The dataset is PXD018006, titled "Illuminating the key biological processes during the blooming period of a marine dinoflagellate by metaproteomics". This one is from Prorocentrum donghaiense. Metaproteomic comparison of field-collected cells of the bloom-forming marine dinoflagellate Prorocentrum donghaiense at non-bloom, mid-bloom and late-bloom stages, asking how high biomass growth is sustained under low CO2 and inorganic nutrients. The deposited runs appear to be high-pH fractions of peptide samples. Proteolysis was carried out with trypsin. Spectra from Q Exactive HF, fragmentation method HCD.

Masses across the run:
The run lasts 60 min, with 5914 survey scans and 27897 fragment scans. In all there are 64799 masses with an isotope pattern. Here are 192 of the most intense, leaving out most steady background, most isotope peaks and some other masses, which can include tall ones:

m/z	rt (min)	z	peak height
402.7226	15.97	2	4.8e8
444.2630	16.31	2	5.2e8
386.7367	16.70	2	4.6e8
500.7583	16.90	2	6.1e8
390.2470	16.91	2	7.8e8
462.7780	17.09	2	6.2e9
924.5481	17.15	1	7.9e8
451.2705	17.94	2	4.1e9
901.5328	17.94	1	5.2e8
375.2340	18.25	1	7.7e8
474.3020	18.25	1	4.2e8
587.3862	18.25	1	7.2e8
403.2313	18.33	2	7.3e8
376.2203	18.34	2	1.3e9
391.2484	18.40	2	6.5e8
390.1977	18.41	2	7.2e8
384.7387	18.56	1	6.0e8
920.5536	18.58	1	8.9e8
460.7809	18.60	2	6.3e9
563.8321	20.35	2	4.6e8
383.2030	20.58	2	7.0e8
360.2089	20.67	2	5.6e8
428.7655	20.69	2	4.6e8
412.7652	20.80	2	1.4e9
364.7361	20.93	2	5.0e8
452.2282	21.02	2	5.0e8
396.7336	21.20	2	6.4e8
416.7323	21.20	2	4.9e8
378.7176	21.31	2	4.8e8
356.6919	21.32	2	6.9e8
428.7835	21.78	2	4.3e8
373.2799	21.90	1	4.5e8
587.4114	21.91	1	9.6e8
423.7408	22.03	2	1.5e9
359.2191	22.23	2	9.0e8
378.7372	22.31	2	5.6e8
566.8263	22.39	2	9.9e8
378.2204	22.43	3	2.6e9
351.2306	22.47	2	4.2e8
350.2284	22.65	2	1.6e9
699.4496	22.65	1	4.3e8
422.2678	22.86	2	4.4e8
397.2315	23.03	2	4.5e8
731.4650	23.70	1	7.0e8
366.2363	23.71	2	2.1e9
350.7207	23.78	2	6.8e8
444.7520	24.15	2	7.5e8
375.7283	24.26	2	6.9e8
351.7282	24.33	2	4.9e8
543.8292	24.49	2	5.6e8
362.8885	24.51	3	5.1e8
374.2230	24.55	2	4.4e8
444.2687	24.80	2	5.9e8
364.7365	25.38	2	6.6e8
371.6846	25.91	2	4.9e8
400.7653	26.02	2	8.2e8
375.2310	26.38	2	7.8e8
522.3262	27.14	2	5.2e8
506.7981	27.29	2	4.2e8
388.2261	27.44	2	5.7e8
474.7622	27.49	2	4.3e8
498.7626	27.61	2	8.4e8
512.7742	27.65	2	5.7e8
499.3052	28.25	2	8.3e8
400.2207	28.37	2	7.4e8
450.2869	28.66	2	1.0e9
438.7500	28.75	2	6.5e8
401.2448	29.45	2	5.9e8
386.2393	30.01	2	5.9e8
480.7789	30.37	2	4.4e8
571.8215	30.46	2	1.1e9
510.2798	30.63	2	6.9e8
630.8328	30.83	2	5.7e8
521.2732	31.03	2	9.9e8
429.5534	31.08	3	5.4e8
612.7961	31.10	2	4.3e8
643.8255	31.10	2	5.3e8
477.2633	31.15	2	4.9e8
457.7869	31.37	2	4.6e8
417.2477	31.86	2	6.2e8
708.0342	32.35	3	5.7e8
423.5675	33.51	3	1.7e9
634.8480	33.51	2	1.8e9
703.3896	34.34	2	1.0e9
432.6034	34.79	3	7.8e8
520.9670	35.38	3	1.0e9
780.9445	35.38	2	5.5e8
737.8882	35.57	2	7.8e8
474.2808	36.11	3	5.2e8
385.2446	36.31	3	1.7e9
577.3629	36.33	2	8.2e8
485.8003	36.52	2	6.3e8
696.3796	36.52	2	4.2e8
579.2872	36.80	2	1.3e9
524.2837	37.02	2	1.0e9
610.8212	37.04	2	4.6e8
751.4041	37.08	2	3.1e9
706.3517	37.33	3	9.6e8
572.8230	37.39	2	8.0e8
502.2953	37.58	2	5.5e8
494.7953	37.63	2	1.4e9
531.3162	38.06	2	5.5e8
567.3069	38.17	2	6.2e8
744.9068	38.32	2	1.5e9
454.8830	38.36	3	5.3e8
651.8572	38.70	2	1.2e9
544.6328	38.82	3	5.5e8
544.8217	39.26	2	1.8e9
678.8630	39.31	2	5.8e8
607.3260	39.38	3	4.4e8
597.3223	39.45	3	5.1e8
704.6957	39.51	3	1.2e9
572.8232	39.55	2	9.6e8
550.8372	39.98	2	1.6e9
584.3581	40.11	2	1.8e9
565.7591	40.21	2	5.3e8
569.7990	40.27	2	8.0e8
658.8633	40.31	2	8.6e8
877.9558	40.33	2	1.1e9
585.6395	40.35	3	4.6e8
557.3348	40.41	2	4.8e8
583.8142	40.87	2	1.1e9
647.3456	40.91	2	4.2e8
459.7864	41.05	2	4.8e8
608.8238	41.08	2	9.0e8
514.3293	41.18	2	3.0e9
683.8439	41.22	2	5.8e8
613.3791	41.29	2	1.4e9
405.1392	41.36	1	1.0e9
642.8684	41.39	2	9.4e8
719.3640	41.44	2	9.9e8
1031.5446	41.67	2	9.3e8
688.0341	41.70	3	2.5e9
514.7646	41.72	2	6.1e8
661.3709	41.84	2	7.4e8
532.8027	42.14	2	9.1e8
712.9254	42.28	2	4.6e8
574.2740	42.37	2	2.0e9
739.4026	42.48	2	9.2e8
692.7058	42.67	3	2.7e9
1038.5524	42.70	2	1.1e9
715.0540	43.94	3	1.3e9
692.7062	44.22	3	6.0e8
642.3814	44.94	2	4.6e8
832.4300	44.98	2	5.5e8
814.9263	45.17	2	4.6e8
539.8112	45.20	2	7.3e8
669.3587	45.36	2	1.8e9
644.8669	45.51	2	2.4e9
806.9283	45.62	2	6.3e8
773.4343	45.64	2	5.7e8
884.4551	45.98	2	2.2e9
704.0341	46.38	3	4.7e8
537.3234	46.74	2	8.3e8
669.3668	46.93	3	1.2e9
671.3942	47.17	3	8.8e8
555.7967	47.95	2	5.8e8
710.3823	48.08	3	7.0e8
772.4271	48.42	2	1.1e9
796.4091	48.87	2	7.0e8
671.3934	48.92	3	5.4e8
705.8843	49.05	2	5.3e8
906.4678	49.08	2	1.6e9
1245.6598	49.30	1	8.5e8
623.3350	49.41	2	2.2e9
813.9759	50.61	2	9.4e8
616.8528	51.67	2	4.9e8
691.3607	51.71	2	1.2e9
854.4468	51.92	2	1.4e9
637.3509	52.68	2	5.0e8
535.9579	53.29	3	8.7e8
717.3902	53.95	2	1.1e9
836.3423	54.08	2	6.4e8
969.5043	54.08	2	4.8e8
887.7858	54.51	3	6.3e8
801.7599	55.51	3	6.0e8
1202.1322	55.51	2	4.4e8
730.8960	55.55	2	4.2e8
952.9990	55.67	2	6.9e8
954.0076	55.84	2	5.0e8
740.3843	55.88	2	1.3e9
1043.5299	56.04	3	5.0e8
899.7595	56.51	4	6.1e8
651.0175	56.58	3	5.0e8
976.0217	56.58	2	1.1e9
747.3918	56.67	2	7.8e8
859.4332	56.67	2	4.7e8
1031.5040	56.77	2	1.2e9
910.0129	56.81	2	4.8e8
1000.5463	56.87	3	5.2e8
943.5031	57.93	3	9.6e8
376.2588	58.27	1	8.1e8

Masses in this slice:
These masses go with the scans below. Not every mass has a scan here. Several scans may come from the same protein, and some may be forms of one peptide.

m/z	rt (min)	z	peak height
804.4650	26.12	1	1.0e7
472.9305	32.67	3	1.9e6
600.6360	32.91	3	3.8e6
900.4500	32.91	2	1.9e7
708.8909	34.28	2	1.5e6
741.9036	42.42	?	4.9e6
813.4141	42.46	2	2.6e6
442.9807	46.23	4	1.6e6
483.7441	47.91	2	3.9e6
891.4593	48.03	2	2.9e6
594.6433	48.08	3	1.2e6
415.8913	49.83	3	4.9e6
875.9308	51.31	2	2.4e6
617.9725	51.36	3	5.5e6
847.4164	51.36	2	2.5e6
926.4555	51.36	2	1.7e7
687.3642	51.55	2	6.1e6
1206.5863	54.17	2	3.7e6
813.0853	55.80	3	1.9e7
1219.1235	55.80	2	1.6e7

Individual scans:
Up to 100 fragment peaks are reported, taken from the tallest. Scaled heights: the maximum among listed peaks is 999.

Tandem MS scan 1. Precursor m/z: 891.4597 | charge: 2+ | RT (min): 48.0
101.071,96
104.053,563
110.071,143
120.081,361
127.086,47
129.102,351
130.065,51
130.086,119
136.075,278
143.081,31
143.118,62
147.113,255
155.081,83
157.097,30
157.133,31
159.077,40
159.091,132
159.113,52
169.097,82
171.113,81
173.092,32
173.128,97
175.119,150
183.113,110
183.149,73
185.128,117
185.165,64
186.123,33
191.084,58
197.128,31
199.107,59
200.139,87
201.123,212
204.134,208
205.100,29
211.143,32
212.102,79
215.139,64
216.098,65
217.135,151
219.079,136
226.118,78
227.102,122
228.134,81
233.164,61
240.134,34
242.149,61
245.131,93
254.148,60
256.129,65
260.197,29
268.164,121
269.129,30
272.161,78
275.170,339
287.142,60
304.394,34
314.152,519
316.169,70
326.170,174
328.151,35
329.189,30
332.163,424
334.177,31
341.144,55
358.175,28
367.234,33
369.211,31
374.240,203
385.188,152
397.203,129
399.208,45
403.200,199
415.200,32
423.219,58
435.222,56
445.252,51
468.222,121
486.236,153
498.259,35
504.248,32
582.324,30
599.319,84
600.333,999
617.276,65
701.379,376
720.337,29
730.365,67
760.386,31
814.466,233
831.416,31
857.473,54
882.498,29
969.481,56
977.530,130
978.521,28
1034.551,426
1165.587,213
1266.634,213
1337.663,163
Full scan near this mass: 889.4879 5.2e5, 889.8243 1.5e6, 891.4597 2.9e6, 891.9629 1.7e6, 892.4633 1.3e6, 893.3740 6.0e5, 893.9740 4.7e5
First choice: ISMLATMGYITPEVAGK, high, 99%
Source protein: a variant or close relative of Uncharacterized protein (PCOR1329_LOCUS72770, A0ABN9X2D2, Prorocentrum cordatum)
Ions assigned: 147.113: y1 +K; 204.134: y2 +G; 275.170: y3 +A; 374.240: y4 +V; 600.333: y6 +PE; 701.379: y7 +T; 814.466: y8 +I; 977.530: y9 +Y; 1034.551: y10 +G; 1165.587: y11 +M; 1266.634: y12 +T; 1337.663: y13 +A; 201.123: b2 +IS; 332.163: b3 +M; 445.252: b4 +L; 129.102: y1-H2O; 130.086: y1-NH3; 186.123: y2-H2O; 582.324: y6-H2O; 183.113: b2-H2O; 314.152: b3-H2O; 599.319: b6-H2O; 730.365: b7-H2O; 173.128: a2; 143.118: int(VA-CO); 155.081: int(AT-H2O); 157.133: int(LA-CO); 171.113: int(VA); 173.092: int(AT); 185.128: int(LA); 191.084: int(SM-CO); 197.128: int(IT-H2O); 199.107: int(TP); 215.139: int(IT); 217.135: int(ML-CO); 219.079: int(SM); 227.102: int(PE); 228.134: int(VAG); 245.131: int(ML); 316.169: int(MLA); 326.170: int(PEV); 328.151: int(TPE); 334.177: int(GYI); 403.200: int(SMLA); 435.222: int(GYIT); 104.053: immonium M; 136.075: immonium Y

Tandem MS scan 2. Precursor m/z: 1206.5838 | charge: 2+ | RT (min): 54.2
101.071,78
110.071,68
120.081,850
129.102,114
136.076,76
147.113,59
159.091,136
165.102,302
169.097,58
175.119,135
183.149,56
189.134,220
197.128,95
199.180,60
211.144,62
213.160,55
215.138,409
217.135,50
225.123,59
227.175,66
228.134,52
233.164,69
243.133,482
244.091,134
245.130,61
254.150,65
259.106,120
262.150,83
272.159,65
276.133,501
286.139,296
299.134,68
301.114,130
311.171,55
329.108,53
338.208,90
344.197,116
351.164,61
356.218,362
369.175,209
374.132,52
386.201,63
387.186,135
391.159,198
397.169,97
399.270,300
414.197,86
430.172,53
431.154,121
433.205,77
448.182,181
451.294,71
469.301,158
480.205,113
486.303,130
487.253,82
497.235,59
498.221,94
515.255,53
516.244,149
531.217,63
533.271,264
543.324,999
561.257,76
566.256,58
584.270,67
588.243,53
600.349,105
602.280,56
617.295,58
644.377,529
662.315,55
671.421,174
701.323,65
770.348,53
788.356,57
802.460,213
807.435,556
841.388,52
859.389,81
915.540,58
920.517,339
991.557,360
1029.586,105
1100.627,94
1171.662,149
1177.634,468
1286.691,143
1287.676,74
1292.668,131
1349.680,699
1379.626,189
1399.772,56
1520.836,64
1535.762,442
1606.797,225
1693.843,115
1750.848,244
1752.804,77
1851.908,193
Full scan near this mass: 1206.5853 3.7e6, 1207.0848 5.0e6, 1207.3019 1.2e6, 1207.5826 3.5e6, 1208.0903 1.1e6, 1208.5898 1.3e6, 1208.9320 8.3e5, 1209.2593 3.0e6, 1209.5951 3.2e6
First choice: FQDGLTGSAWGDWALYTASPLR, high, 99%
Source protein: Uncharacterized protein (PCOR1329_LOCUS72770, A0ABN9X2D2, Prorocentrum cordatum)
Ions assigned: 175.119: y1 +R; 543.324: y5; 644.377: y6 +T; 807.435: y7 +Y; 920.517: y8 +L; 991.557: y9 +A; 1177.634: y10 +W; 1292.668: y11 +D; 1349.680: y12 +G; 1535.762: y13 +W; 1606.797: y14 +A; 1693.843: y15 +S; 1750.848: y16 +G; 1851.908: y17 +T; 276.133: b2 +FQ; 391.159: b3 +D; 448.182: b4 +G; 662.315: b6 +LT; 259.106: b2-NH3; 374.132: b3-NH3; 430.172: b4-H2O; 431.154: b4-NH3; 701.323: b7-H2O; 788.356: b8-H2O; 859.389: b9-H2O; 183.149: int(PL-CO); 197.128: int(LT-H2O); 211.144: int(PL); 215.138: int(LT); 244.091: int(QD); 254.150: int(GLT-H2O); 272.159: int(GLT); 286.139: int(DGL); 301.114: int(QDG); 387.186: int(DGLT); 414.197: int(QDGL); 101.071: immonium Q; 120.081: immonium F; 136.076: immonium Y; 159.091: immonium W

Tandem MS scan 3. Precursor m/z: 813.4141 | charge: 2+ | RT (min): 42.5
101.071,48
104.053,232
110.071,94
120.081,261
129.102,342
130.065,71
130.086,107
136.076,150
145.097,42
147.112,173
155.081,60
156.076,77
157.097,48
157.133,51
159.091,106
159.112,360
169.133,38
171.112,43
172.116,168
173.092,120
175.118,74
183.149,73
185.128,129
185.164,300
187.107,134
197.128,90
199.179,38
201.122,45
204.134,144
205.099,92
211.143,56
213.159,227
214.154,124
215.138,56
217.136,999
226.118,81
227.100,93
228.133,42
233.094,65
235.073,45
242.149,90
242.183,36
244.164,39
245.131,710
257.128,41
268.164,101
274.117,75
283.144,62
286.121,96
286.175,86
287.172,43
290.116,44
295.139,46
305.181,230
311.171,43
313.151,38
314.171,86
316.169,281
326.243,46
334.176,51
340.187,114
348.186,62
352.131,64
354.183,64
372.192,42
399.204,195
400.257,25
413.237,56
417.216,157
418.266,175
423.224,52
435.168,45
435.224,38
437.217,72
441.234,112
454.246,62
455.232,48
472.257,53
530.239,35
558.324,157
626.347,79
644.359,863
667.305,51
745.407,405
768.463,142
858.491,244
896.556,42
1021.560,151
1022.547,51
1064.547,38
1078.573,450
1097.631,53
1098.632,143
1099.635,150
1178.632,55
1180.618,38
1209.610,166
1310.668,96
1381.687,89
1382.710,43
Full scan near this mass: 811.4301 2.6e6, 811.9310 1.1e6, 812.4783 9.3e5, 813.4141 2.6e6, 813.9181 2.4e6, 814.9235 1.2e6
First choice: MLATMGYITPEITGK, low, 55%; MLATMGYITPELTGK, low, 40%
Leucine and isoleucine cannot be told apart here.
Source protein: Uncharacterized protein (PCOR1329_LOCUS72770, A0ABN9X2D2, Prorocentrum cordatum)
Ions assigned (top candidate): 147.112: y1 +K; 204.134: y2 +G; 305.181: y3 +T; 418.266: y4 +I; 644.359: y6 +PE; 745.407: y7 +T; 858.491: y8 +I; 1021.560: y9 +Y; 1078.573: y10 +G; 1209.610: y11 +M; 1310.668: y12 +T; 1381.687: y13 +A; 245.131: b2 +ML; 316.169: b3 +A; 417.216: b4 +T; 129.102: y1-H2O; 130.086: y1-NH3; 187.107: y2-NH3; 287.172: y3-H2O; 400.257: y4-H2O; 626.347: y6-H2O; 399.204: b4-H2O; 217.136: a2; 145.097: int(AT-CO); 155.081: int(AT-H2O); 157.133: int(LA-CO); 173.092: int(AT); 185.128: int(LA); 197.128: int(IT-H2O); 205.099: int(TM-CO); 215.138: int(IT); 227.100: int(PE); 233.094: int(TM); 268.164: int(LAT-H2O); 286.175: int(LAT); 290.116: int(TMG); 334.176: int(GYI); 340.187: int(PEI); 352.131: int(MGY); 435.224: int(GYIT); 441.234: int(ITPE); 104.053: immonium M; 136.076: immonium Y

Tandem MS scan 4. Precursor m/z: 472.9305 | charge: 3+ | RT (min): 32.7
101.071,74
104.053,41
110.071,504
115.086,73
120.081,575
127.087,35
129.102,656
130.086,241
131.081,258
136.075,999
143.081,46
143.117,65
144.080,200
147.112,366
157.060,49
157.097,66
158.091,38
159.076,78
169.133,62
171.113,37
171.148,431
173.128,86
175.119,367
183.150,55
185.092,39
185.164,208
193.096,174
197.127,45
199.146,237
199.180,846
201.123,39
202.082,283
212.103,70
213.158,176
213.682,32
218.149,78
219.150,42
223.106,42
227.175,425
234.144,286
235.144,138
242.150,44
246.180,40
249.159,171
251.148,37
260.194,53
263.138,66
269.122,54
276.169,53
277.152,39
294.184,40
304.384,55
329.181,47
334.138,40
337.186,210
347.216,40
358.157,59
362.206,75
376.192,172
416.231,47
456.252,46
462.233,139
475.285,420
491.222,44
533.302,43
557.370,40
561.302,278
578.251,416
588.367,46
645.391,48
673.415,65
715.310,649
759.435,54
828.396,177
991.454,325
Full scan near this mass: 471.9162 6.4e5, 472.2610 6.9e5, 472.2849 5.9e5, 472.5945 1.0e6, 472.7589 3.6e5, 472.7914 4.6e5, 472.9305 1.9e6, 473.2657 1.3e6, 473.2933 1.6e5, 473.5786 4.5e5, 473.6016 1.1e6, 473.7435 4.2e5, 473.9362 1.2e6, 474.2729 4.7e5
First choice: KFADVPNGLGAISK, low, 50%; KFADVPNGLGALSK, low, 50%
Leucine and isoleucine cannot be told apart here.
Source protein: Uncharacterized protein (PCOR1329_LOCUS72770, A0ABN9X2D2, Prorocentrum cordatum)
Ions assigned (top candidate): 147.112: y1 +K; 234.144: y2 +S; 475.285: y5 +GAI; 588.367: y6 +L; 645.391: y7 +G; 759.435: y8 +N; 276.169: b2 +KF; 462.233: b4 +AD; 561.302: b5 +V; 129.102: y1-H2O; 130.086: y1-NH3; 201.123: y4-NH3²⁺; 223.106: b4-NH3²⁺; 533.302: a5; 242.150: int(LGA); 269.122: int(PNG); 329.181: int(GAIS); 334.138: int(FAD); 120.081: immonium F

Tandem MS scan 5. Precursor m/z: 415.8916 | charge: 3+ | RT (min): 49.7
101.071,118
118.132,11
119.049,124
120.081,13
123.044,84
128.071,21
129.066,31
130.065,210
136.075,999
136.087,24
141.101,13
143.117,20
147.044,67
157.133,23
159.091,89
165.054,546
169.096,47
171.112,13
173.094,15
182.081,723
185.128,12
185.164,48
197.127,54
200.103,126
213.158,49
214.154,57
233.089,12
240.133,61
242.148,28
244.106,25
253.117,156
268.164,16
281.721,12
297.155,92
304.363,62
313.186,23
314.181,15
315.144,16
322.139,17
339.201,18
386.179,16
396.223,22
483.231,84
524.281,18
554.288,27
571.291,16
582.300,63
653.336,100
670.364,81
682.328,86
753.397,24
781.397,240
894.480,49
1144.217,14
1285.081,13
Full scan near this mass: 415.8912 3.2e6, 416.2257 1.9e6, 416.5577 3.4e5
First choice: VPAAGWAQIVAY, high, 99%
Source protein: Uncharacterized protein (PCOR1329_LOCUS72770, A0ABN9X2D2, Prorocentrum cordatum)
Ions assigned: 182.081: y1 +Y; 253.117: y2 +A; 197.127: b2 +VP; 268.164: b3 +A; 339.201: b4 +A; 396.223: b5 +G; 582.300: b6 +W; 653.336: b7 +A; 781.397: b8 +Q; 894.480: b9 +I; 753.397: a8; 129.066: int(AG); 141.101: int(PA-CO); 143.117: int(VA-CO); 169.096: int(PA); 171.112: int(VA); 185.164: int(IV-CO); 200.103: int(AQ); 213.158: int(IV); 214.154: int(QI-CO); 240.133: int(PAA); 242.148: int(QI); 244.106: int(GW); 297.155: int(PAAG); 313.186: int(AQI); 315.144: int(AGW); 386.179: int(WAQ); 483.231: int(PAAGW); 101.071: immonium Q; 136.075: immonium Y; 159.091: immonium W

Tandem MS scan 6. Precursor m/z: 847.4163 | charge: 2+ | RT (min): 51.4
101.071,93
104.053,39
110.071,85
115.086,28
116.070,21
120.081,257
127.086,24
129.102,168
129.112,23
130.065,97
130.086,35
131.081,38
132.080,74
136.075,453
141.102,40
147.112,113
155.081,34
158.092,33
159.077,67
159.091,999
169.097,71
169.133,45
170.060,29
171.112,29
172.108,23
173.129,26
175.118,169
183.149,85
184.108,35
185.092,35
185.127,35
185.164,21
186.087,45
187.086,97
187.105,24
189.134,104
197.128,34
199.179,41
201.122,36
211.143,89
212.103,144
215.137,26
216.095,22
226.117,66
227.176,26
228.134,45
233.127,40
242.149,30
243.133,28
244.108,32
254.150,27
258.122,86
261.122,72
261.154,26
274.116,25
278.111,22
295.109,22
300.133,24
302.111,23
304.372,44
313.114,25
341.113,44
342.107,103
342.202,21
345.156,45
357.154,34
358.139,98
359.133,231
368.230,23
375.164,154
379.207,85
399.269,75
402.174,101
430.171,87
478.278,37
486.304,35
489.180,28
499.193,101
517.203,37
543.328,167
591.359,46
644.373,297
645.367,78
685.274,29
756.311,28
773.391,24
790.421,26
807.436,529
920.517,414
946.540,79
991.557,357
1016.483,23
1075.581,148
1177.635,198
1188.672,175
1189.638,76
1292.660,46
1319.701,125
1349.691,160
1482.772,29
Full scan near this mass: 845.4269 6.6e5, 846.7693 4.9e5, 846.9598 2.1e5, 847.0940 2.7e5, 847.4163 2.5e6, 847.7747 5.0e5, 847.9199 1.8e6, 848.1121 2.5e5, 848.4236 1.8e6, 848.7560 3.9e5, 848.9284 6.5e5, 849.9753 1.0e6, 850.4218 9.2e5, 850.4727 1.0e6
Relative to scan 2, the neutral mass is about 718.34 Da lighter. Recurring here: that scan's y5, y6, y7, y8, y9, y10, y11 and y12.
First choice: SAWGDWALYTASPLR, high, 99%
Source protein: Uncharacterized protein (PCOR1329_LOCUS72770, A0ABN9X2D2, Prorocentrum cordatum)
Ions assigned: 175.118: y1 +R; 543.328: y5; 644.373: y6 +T; 807.436: y7 +Y; 920.517: y8 +L; 991.557: y9 +A; 1177.635: y10 +W; 1292.660: y11 +D; 1349.691: y12 +G; 159.077: b2 +SA; 345.156: b3 +W; 402.174: b4 +G; 517.203: b5 +D; 158.092: y1-NH3; 368.230: y3-NH3; 499.193: b5-H2O; 685.274: b6-H2O; 756.311: b7-H2O; 131.081: a2; 183.149: int(PL-CO); 185.092: int(SP); 185.127: int(AL); 211.143: int(PL); 244.108: int(WG); 258.122: int(AW); 302.111: int(DW); 359.133: int(WGD); 430.171: int(AWGD); 136.075: immonium Y; 159.091: immonium W

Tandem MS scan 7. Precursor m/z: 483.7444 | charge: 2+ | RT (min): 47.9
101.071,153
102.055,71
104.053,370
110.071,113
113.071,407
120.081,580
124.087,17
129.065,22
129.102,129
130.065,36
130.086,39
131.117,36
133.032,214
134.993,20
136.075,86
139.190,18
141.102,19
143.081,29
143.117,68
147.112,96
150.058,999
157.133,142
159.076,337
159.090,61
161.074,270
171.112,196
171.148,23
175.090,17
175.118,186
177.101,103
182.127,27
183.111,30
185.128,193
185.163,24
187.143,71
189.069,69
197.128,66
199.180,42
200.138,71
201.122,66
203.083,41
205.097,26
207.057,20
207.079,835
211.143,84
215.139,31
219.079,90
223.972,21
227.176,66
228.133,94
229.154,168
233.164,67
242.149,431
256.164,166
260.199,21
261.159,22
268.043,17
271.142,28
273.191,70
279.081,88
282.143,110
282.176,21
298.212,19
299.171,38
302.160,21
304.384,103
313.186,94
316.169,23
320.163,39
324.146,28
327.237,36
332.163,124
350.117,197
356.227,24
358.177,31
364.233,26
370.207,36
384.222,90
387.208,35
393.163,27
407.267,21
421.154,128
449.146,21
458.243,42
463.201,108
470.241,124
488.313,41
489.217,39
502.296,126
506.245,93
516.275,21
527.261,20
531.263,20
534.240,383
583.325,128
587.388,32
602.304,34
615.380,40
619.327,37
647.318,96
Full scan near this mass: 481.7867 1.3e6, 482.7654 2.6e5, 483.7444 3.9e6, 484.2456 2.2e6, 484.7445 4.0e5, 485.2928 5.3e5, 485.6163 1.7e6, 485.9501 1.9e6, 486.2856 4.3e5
First choice: LAM[Oxidation]MAIIGM, medium, 70%; LAMM[Oxidation]AIIGM, very low, 30%
The doubt is over which residue is modified.
Source protein: Uncharacterized protein (PCOR1329_LOCUS72770, A0ABN9X2D2, Prorocentrum cordatum)
Ions assigned (top candidate): 150.058: y1 +M; 207.079: y2 +G; 320.163: y3 +I; 185.128: b2 +LA; 332.163: b3 +M[Oxidation]; 463.201: b4 +M; 534.240: b5 +A; 647.318: b6 +I; 189.069: y2-H2O; 470.241: b5-CH4SO; 583.325: b6-CH4SO; 157.133: a2; 506.245: a5; 619.327: a6; 298.212: int(AII); 316.169: int(MAI); 350.117: int(AM[Oxidation]M); 421.154: int(AM[Oxidation]MA); 104.053: immonium M

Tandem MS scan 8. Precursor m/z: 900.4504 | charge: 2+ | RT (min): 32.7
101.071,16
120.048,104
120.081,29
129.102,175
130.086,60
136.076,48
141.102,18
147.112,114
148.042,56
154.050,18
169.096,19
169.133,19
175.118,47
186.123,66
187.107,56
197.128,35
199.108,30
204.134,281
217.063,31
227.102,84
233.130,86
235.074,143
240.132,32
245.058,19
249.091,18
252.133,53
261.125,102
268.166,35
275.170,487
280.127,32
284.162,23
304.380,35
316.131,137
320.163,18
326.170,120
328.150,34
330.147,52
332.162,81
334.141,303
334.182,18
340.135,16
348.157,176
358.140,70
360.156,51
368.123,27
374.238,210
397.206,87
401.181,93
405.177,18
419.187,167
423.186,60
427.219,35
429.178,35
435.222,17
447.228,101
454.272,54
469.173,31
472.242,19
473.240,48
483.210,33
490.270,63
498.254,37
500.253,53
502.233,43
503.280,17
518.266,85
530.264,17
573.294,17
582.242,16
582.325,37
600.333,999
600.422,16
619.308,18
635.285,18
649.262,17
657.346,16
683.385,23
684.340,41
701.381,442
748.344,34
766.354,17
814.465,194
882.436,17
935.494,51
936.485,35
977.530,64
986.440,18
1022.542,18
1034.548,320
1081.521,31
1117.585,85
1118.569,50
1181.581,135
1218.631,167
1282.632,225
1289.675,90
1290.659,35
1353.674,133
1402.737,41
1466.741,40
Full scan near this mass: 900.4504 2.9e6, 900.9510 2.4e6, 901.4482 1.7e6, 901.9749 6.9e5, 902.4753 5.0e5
First choice: VSM[Oxidation]LATM[Oxidation]GYITPEVAGK, high, 99%
Source protein: Uncharacterized protein (PCOR1329_LOCUS72770, A0ABN9X2D2, Prorocentrum cordatum)
Ions assigned: 147.112: y1 +K; 204.134: y2 +G; 275.170: y3 +A; 374.238: y4 +V; 503.280: y5 +E; 600.333: y6 +P; 701.381: y7 +T; 814.465: y8 +I; 977.530: y9 +Y; 1034.548: y10 +G; 1181.581: y11 +M[Oxidation]; 1282.632: y12 +T; 1353.674: y13 +A; 1466.741: y14 +L; 187.107: b2 +VS; 334.141: b3 +M[Oxidation]; 447.228: b4 +L; 518.266: b5 +A; 619.308: b6 +T; 766.354: b7 +M[Oxidation]; 986.440: b9 +GY; 129.102: y1-H2O; 130.086: y1-NH3; 186.123: y2-H2O; 582.325: y6-H2O; 1117.585: y11-CH4SO; 1218.631: y12-CH4SO; 1289.675: y13-CH4SO; 169.096: b2-H2O; 316.131: b3-H2O; 500.253: b5-H2O; 748.344: b7-H2O; 490.270: a5; 199.108: int(TP); 217.063: int(SM[Oxidation]-H2O); 227.102: int(PE); 233.130: int(M[Oxidation]L-CO); 235.074: int(SM[Oxidation]); 249.091: int(TM[Oxidation]); 261.125: int(M[Oxidation]L); 326.170: int(PEV); 328.150: int(TPE); 330.147: int(SM[Oxidation]L-H2O); 332.162: int(M[Oxidation]LA); 348.157: int(SM[Oxidation]L); 397.206: int(PEVA); 427.219: int(TPEV); 435.222: int(GYIT); 469.173: int(TM[Oxidation]GY); 136.076: immonium Y

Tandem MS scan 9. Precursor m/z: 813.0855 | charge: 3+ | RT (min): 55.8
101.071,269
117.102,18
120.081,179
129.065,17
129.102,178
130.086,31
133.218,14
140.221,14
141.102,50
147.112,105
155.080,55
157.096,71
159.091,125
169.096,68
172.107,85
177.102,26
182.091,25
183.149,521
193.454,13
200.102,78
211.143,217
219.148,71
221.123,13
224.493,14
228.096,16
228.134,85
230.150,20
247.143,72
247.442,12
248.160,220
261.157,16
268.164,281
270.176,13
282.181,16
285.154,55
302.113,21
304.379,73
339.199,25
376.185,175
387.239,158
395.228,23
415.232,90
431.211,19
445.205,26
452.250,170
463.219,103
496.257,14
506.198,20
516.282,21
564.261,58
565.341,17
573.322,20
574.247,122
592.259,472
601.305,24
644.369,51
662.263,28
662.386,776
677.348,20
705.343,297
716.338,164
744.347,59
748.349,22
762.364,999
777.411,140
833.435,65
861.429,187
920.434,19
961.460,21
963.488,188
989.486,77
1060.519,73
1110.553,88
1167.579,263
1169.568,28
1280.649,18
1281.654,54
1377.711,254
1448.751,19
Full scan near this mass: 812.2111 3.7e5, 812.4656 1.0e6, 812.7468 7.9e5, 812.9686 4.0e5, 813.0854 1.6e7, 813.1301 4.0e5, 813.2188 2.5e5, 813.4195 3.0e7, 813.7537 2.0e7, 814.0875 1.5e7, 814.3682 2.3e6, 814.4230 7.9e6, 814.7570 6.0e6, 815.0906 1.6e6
First choice: not identified

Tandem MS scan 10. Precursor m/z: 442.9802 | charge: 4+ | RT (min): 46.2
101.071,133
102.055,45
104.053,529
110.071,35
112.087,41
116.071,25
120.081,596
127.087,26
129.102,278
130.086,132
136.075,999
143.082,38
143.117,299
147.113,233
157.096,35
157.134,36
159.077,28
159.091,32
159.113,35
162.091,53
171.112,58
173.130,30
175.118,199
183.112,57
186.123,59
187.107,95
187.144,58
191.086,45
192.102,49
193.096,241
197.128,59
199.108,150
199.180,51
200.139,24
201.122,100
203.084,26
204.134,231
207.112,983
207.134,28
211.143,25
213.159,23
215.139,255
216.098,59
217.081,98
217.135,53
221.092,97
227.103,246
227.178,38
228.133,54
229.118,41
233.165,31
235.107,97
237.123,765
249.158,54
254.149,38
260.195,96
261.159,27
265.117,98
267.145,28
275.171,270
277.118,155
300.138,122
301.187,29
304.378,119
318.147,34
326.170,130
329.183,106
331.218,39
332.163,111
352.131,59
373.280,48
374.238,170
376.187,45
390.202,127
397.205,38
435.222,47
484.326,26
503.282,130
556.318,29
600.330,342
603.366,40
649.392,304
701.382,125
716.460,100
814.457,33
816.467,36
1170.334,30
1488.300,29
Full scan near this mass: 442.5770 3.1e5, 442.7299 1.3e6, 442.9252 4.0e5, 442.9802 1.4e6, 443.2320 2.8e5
First choice: VSMLATMGYITPEVAGK with an M+1 precursor, high, 99%
Source protein: Uncharacterized protein (PCOR1329_LOCUS72770, A0ABN9X2D2, Prorocentrum cordatum)
Ions assigned: 147.113: y1 +K; 204.134: y2 +G; 275.171: y3 +A; 374.238: y4 +V; 503.282: y5 +E; 600.330: y6 +P; 701.382: y7 +T; 814.457: y8 +I; 187.107: b2 +VS; 318.147: b3 +M; 129.102: y1-H2O; 130.086: y1-NH3; 186.123: y2-H2O; 300.138: b3-H2O; 159.113: a2; 228.133: int(VAG); 326.170: int(PEV); 332.163: int(SML); 352.131: int(MGY); 397.205: int(PEVA); 435.222: int(GYIT); 102.055: immonium E; 104.053: immonium M; 136.075: immonium Y

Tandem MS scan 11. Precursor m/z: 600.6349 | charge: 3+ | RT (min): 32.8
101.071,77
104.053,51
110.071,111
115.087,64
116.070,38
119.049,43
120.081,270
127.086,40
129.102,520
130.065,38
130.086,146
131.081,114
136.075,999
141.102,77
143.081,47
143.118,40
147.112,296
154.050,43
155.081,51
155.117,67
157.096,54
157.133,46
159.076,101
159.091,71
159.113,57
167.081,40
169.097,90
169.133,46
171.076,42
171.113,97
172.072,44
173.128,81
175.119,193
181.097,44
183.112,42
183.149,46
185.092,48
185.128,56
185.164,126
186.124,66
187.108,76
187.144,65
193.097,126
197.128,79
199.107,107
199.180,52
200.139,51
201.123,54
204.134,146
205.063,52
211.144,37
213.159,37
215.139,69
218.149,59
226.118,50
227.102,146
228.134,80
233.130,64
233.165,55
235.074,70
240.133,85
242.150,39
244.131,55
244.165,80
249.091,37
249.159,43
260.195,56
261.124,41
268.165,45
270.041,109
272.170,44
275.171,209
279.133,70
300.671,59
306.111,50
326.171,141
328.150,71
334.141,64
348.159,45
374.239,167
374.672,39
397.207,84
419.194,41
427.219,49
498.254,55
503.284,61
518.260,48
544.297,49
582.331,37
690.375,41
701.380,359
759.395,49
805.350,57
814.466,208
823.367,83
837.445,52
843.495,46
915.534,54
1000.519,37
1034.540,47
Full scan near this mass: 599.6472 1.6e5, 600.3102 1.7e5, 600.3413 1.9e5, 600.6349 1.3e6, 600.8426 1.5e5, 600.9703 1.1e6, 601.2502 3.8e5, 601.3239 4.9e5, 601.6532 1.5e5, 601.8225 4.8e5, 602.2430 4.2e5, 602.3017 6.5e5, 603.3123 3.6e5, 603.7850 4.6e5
Same neutral mass as scan 8, at another charge and at about the same time. Recurring here: that scan's y1, y2, y3, y4, y5, y7, y8 and y10.
First choice: VSM[Oxidation]LATM[Oxidation]GYITPEVAGK, high, 99%
Source protein: Uncharacterized protein (PCOR1329_LOCUS72770, A0ABN9X2D2, Prorocentrum cordatum)
Ions assigned: 147.112: y1 +K; 204.134: y2 +G; 275.171: y3 +A; 374.239: y4 +V; 503.284: y5 +E; 300.671: y6²⁺ +P; 701.380: y7 +T; 814.466: y8 +I; 1034.540: y10 +GY; 187.108: b2 +VS; 334.141: b3 +M[Oxidation]; 518.260: b5 +LA; 823.367: b8 +TM[Oxidation]G; 129.102: y1-H2O; 130.086: y1-NH3; 186.124: y2-H2O; 169.097: b2-H2O; 805.350: b8-H2O; 159.113: a2; 228.134: int(VAG); 306.111: int(TM[Oxidation]G); 326.171: int(PEV); 328.150: int(TPE); 348.159: int(SM[Oxidation]L); 397.207: int(PEVA); 419.194: int(SM[Oxidation]LA); 427.219: int(TPEV); 104.053: immonium M; 136.075: immonium Y

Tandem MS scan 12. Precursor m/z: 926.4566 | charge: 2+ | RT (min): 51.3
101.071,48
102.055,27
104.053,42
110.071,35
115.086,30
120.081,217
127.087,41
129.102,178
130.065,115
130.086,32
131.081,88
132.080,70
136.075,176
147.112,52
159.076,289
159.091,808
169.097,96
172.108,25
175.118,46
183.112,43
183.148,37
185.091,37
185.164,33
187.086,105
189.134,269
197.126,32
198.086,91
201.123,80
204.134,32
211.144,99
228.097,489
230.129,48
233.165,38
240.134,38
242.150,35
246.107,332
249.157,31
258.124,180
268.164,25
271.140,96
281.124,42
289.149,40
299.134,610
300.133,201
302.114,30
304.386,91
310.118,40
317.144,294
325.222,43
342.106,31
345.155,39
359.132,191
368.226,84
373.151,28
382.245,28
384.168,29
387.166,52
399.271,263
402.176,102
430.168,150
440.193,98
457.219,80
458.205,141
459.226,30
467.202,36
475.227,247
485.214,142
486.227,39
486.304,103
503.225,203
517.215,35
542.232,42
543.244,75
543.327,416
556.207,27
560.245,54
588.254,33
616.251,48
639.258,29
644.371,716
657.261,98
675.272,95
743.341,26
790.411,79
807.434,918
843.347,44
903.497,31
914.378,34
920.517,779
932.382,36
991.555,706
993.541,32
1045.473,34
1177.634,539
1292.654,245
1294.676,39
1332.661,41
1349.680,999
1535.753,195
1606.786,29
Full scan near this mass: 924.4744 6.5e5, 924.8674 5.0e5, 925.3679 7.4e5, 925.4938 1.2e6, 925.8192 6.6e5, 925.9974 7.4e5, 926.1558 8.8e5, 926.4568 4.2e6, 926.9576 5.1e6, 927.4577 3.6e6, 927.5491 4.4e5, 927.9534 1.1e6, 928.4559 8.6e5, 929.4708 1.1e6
Relative to scan 6, the neutral mass is about 158.08 Da heavier. The two peak together, so the shorter may have broken off the longer in the ion source. Recurring here: scan 6's y5, y6, y7, y8, y9, y10, y11 and y12. Moved by the same mass: scan 6's b3 to 503.225 (b5 here), b4 to 560.245 (b6 here), b5 to 675.272 (b7 here).
First choice: TGSAWGDWALYTASPLR, high, 99%
Source protein: Uncharacterized protein (PCOR1329_LOCUS72770, A0ABN9X2D2, Prorocentrum cordatum)
Ions assigned: 175.118: y1 +R; 543.327: y5; 644.371: y6 +T; 807.434: y7 +Y; 920.517: y8 +L; 991.555: y9 +A; 1177.634: y10 +W; 1292.654: y11 +D; 1349.680: y12 +G; 1535.753: y13 +W; 1606.786: y14 +A; 159.076: b2 +TG; 246.107: b3 +S; 317.144: b4 +A; 503.225: b5 +W; 560.245: b6 +G; 675.272: b7 +D; 932.382: b9 +WA; 1045.473: b10 +L; 368.226: y3-NH3; 790.411: y7-NH3; 903.497: y8-NH3; 1332.661: y12-NH3; 228.097: b3-H2O; 299.134: b4-H2O; 485.214: b5-H2O; 542.232: b6-H2O; 657.261: b7-H2O; 843.347: b8-H2O; 914.378: b9-H2O; 131.081: a2; 289.149: a4; 475.227: a5; 183.148: int(PL-CO); 185.091: int(SP); 211.144: int(PL); 230.129: int(AW-CO); 258.124: int(AW); 302.114: int(DW); 345.155: int(SAW); 359.132: int(WGD); 373.151: int(DWA); 402.176: int(GSAW); 430.168: int(AWGD); 136.075: immonium Y; 159.091: immonium W

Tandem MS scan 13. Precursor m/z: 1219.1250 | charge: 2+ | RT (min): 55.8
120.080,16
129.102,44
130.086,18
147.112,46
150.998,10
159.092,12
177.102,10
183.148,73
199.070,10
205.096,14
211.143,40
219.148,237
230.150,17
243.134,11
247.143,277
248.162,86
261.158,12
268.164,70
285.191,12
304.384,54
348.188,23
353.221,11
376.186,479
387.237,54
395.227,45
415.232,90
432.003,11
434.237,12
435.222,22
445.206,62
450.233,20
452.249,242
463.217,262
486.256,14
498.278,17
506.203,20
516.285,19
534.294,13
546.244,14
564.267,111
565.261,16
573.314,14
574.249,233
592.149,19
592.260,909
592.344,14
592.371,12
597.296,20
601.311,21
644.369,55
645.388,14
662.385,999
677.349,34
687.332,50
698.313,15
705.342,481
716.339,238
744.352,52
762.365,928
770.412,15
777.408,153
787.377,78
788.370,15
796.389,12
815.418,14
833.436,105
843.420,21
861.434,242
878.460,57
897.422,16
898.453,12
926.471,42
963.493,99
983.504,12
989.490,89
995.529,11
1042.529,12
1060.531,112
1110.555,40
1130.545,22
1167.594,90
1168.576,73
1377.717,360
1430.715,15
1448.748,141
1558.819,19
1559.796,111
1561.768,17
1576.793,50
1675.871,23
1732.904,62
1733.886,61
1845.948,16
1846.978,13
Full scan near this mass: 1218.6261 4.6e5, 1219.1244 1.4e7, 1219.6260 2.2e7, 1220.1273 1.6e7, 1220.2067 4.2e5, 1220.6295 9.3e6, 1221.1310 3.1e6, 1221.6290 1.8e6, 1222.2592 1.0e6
First choice: not identified

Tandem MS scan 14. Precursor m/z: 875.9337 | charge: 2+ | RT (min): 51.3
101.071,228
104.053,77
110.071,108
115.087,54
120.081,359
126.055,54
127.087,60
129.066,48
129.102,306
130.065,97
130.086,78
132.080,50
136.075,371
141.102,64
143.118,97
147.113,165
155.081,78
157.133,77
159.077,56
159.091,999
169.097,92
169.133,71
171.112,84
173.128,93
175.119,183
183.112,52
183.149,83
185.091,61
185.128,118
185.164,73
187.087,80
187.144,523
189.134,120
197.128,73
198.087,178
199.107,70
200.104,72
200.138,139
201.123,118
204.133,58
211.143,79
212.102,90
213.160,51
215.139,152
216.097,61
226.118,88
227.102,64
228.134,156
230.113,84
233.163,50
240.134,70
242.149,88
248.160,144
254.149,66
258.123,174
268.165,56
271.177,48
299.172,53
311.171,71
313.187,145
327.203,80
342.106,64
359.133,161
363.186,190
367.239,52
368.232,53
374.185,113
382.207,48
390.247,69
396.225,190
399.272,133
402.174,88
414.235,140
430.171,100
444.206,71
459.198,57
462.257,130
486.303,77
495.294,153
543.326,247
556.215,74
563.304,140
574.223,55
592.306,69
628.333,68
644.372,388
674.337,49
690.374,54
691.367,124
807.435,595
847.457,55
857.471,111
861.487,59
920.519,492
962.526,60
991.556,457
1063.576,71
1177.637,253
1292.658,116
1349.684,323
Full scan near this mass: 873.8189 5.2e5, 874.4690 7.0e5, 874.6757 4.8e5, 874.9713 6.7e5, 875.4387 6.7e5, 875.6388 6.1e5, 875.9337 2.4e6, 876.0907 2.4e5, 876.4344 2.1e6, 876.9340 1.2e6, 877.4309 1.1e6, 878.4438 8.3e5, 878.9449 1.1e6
Relative to scan 6, this peptide measures about 57.03 Da heavier. The peaks in common include that scan's y5, y6, y7, y8, y9, y10, y11 and y12. Shifted by that mass: scan 6's b4 to 459.198 (b5 here).
First choice: GSAWGDWALYTASPLR, high, 99%
Source protein: Uncharacterized protein (PCOR1329_LOCUS72770, A0ABN9X2D2, Prorocentrum cordatum)
Ions assigned: 175.119: y1 +R; 543.326: y5; 644.372: y6 +T; 807.435: y7 +Y; 920.519: y8 +L; 991.556: y9 +A; 1177.637: y10 +W; 1292.658: y11 +D; 1349.684: y12 +G; 216.097: b3 +GSA; 402.174: b4 +W; 459.198: b5 +G; 574.223: b6 +D; 271.177: y2-NH3; 368.232: y3-NH3; 198.087: b3-H2O; 556.215: b6-H2O; 374.185: a4; 359.133: int(WGD); 430.171: int(AWGD); 136.075: immonium Y; 159.091: immonium W

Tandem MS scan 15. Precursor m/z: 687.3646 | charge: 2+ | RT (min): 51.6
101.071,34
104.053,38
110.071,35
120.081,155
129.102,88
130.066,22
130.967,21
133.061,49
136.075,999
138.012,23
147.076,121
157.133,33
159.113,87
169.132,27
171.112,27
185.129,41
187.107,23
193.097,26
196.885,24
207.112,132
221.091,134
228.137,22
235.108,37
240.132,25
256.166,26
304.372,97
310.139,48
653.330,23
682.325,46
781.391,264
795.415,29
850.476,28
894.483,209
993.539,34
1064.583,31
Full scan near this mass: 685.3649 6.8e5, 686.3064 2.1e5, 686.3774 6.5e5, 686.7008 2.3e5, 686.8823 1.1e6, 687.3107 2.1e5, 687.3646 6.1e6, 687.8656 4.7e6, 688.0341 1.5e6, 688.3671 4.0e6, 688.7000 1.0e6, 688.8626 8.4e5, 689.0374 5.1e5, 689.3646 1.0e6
Against scan 5, this peptide measures about 128.06 Da heavier. Shared peaks include scan 5's b7, b8 and b9. Shifted by that mass: that scan's y1 to 310.139 (y3 here).
First choice: VPAAGWAQIVAYGA, fairly high, 85%
Source protein: Uncharacterized protein (PCOR1329_LOCUS72770, A0ABN9X2D2, Prorocentrum cordatum)
Ions assigned: 147.076: y2 +GA; 310.139: y3 +Y; 653.330: b7; 781.391: b8 +Q; 894.483: b9 +I; 993.539: b10 +V; 1064.583: b11 +A; 169.132: a2; 171.112: int(VA); 193.097: int(YG-CO); 207.112: int(AY-CO); 221.091: int(YG); 235.108: int(AY); 240.132: int(PAA); 101.071: immonium Q; 136.075: immonium Y

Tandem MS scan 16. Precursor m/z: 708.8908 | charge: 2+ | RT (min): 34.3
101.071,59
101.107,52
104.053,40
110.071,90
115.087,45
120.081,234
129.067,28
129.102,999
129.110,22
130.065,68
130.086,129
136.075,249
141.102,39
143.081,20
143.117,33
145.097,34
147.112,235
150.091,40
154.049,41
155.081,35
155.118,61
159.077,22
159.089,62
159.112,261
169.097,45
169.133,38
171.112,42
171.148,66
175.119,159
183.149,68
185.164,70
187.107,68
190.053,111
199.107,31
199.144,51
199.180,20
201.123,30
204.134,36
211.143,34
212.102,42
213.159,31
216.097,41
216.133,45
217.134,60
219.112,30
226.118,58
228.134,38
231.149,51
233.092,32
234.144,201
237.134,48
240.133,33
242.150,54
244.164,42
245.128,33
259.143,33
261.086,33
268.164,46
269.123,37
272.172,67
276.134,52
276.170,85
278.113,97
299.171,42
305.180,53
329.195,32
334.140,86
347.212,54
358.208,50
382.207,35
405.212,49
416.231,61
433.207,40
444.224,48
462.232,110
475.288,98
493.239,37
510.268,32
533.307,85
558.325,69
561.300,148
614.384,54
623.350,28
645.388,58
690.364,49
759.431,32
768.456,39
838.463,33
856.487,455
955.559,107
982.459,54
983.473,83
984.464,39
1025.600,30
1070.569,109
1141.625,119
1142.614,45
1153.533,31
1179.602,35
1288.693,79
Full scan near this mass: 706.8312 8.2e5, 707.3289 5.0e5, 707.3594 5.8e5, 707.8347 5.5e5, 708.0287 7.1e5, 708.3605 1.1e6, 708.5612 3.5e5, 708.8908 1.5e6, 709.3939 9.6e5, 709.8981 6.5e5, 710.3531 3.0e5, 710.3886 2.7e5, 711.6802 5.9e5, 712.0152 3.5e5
First choice: KFADVPNGLGAISK, low, 50%; KFADVPNGLGALSK, low, 50%
Leucine and isoleucine cannot be told apart here.
Source protein: Uncharacterized protein (PCOR1329_LOCUS72770, A0ABN9X2D2, Prorocentrum cordatum)
Ions assigned (top candidate): 147.112: y1 +K; 234.144: y2 +S; 475.288: y5 +GAI; 645.388: y7 +GL; 759.431: y8 +N; 856.487: y9 +P; 955.559: y10 +V; 1141.625: y12 +AD; 1288.693: y13 +F; 276.170: b2 +KF; 347.212: b3 +A; 462.232: b4 +D; 561.300: b5 +V; 1070.569: b11; 129.102: y1-H2O; 130.086: y1-NH3; 216.133: y2-H2O; 838.463: y9-H2O; 259.143: b2-NH3; 329.195: b3-H2O; 444.224: b4-H2O; 101.107: a1; 533.307: a5; 228.134: int(GLG); 242.150: int(LGA); 269.123: int(PNG); 299.171: int(GLGA); 334.140: int(FAD); 382.207: int(PNGL); 433.207: int(FADV); 510.268: int(PNGLGA); 120.081: immonium F

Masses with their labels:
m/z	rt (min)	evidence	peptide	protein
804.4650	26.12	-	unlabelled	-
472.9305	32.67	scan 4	KFADVPNGLGAISK (I or L uncertain)	Uncharacterized protein (A0ABN9X2D2)
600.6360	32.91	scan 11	VSM[Oxidation]LATM[Oxidation]GYITPEVAGK	Uncharacterized protein (A0ABN9X2D2)
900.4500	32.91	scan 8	VSM[Oxidation]LATM[Oxidation]GYITPEVAGK	Uncharacterized protein (A0ABN9X2D2)
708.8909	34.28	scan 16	KFADVPNGLGAISK (I or L uncertain)	Uncharacterized protein (A0ABN9X2D2)
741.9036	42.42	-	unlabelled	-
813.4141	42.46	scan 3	MLATMGYITPEITGK (I or L uncertain)	Uncharacterized protein (A0ABN9X2D2)
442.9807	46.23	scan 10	VSMLATMGYITPEVAGK with an M+1 precursor	Uncharacterized protein (A0ABN9X2D2)
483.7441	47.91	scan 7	LAM[Oxidation]MAIIGM (site uncertain)	Uncharacterized protein (A0ABN9X2D2)
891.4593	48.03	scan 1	ISMLATMGYITPEVAGK	a variant or close relative of Uncharacterized protein (A0ABN9X2D2)
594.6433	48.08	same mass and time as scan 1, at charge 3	ISMLATMGYITPEVAGK	a variant or close relative of Uncharacterized protein (A0ABN9X2D2)
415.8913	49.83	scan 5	VPAAGWAQIVAY	Uncharacterized protein (A0ABN9X2D2)
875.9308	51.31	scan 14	GSAWGDWALYTASPLR	Uncharacterized protein (A0ABN9X2D2)
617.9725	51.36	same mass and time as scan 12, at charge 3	TGSAWGDWALYTASPLR	Uncharacterized protein (A0ABN9X2D2)
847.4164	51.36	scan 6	SAWGDWALYTASPLR	Uncharacterized protein (A0ABN9X2D2)
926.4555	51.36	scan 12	TGSAWGDWALYTASPLR	Uncharacterized protein (A0ABN9X2D2)
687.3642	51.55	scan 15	VPAAGWAQIVAYGA	Uncharacterized protein (A0ABN9X2D2)
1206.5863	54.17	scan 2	FQDGLTGSAWGDWALYTASPLR	Uncharacterized protein (A0ABN9X2D2)
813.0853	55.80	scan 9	unlabelled	-
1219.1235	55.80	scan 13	unlabelled	-

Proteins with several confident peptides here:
- Scans 1, 2, 3, 4, 5, 6, 7, 8, 10, 11, 12, 14, 15 and 16: 11 peptides of Uncharacterized protein (PCOR1329_LOCUS72770, A0ABN9X2D2, Prorocentrum cordatum) or of its close relatives.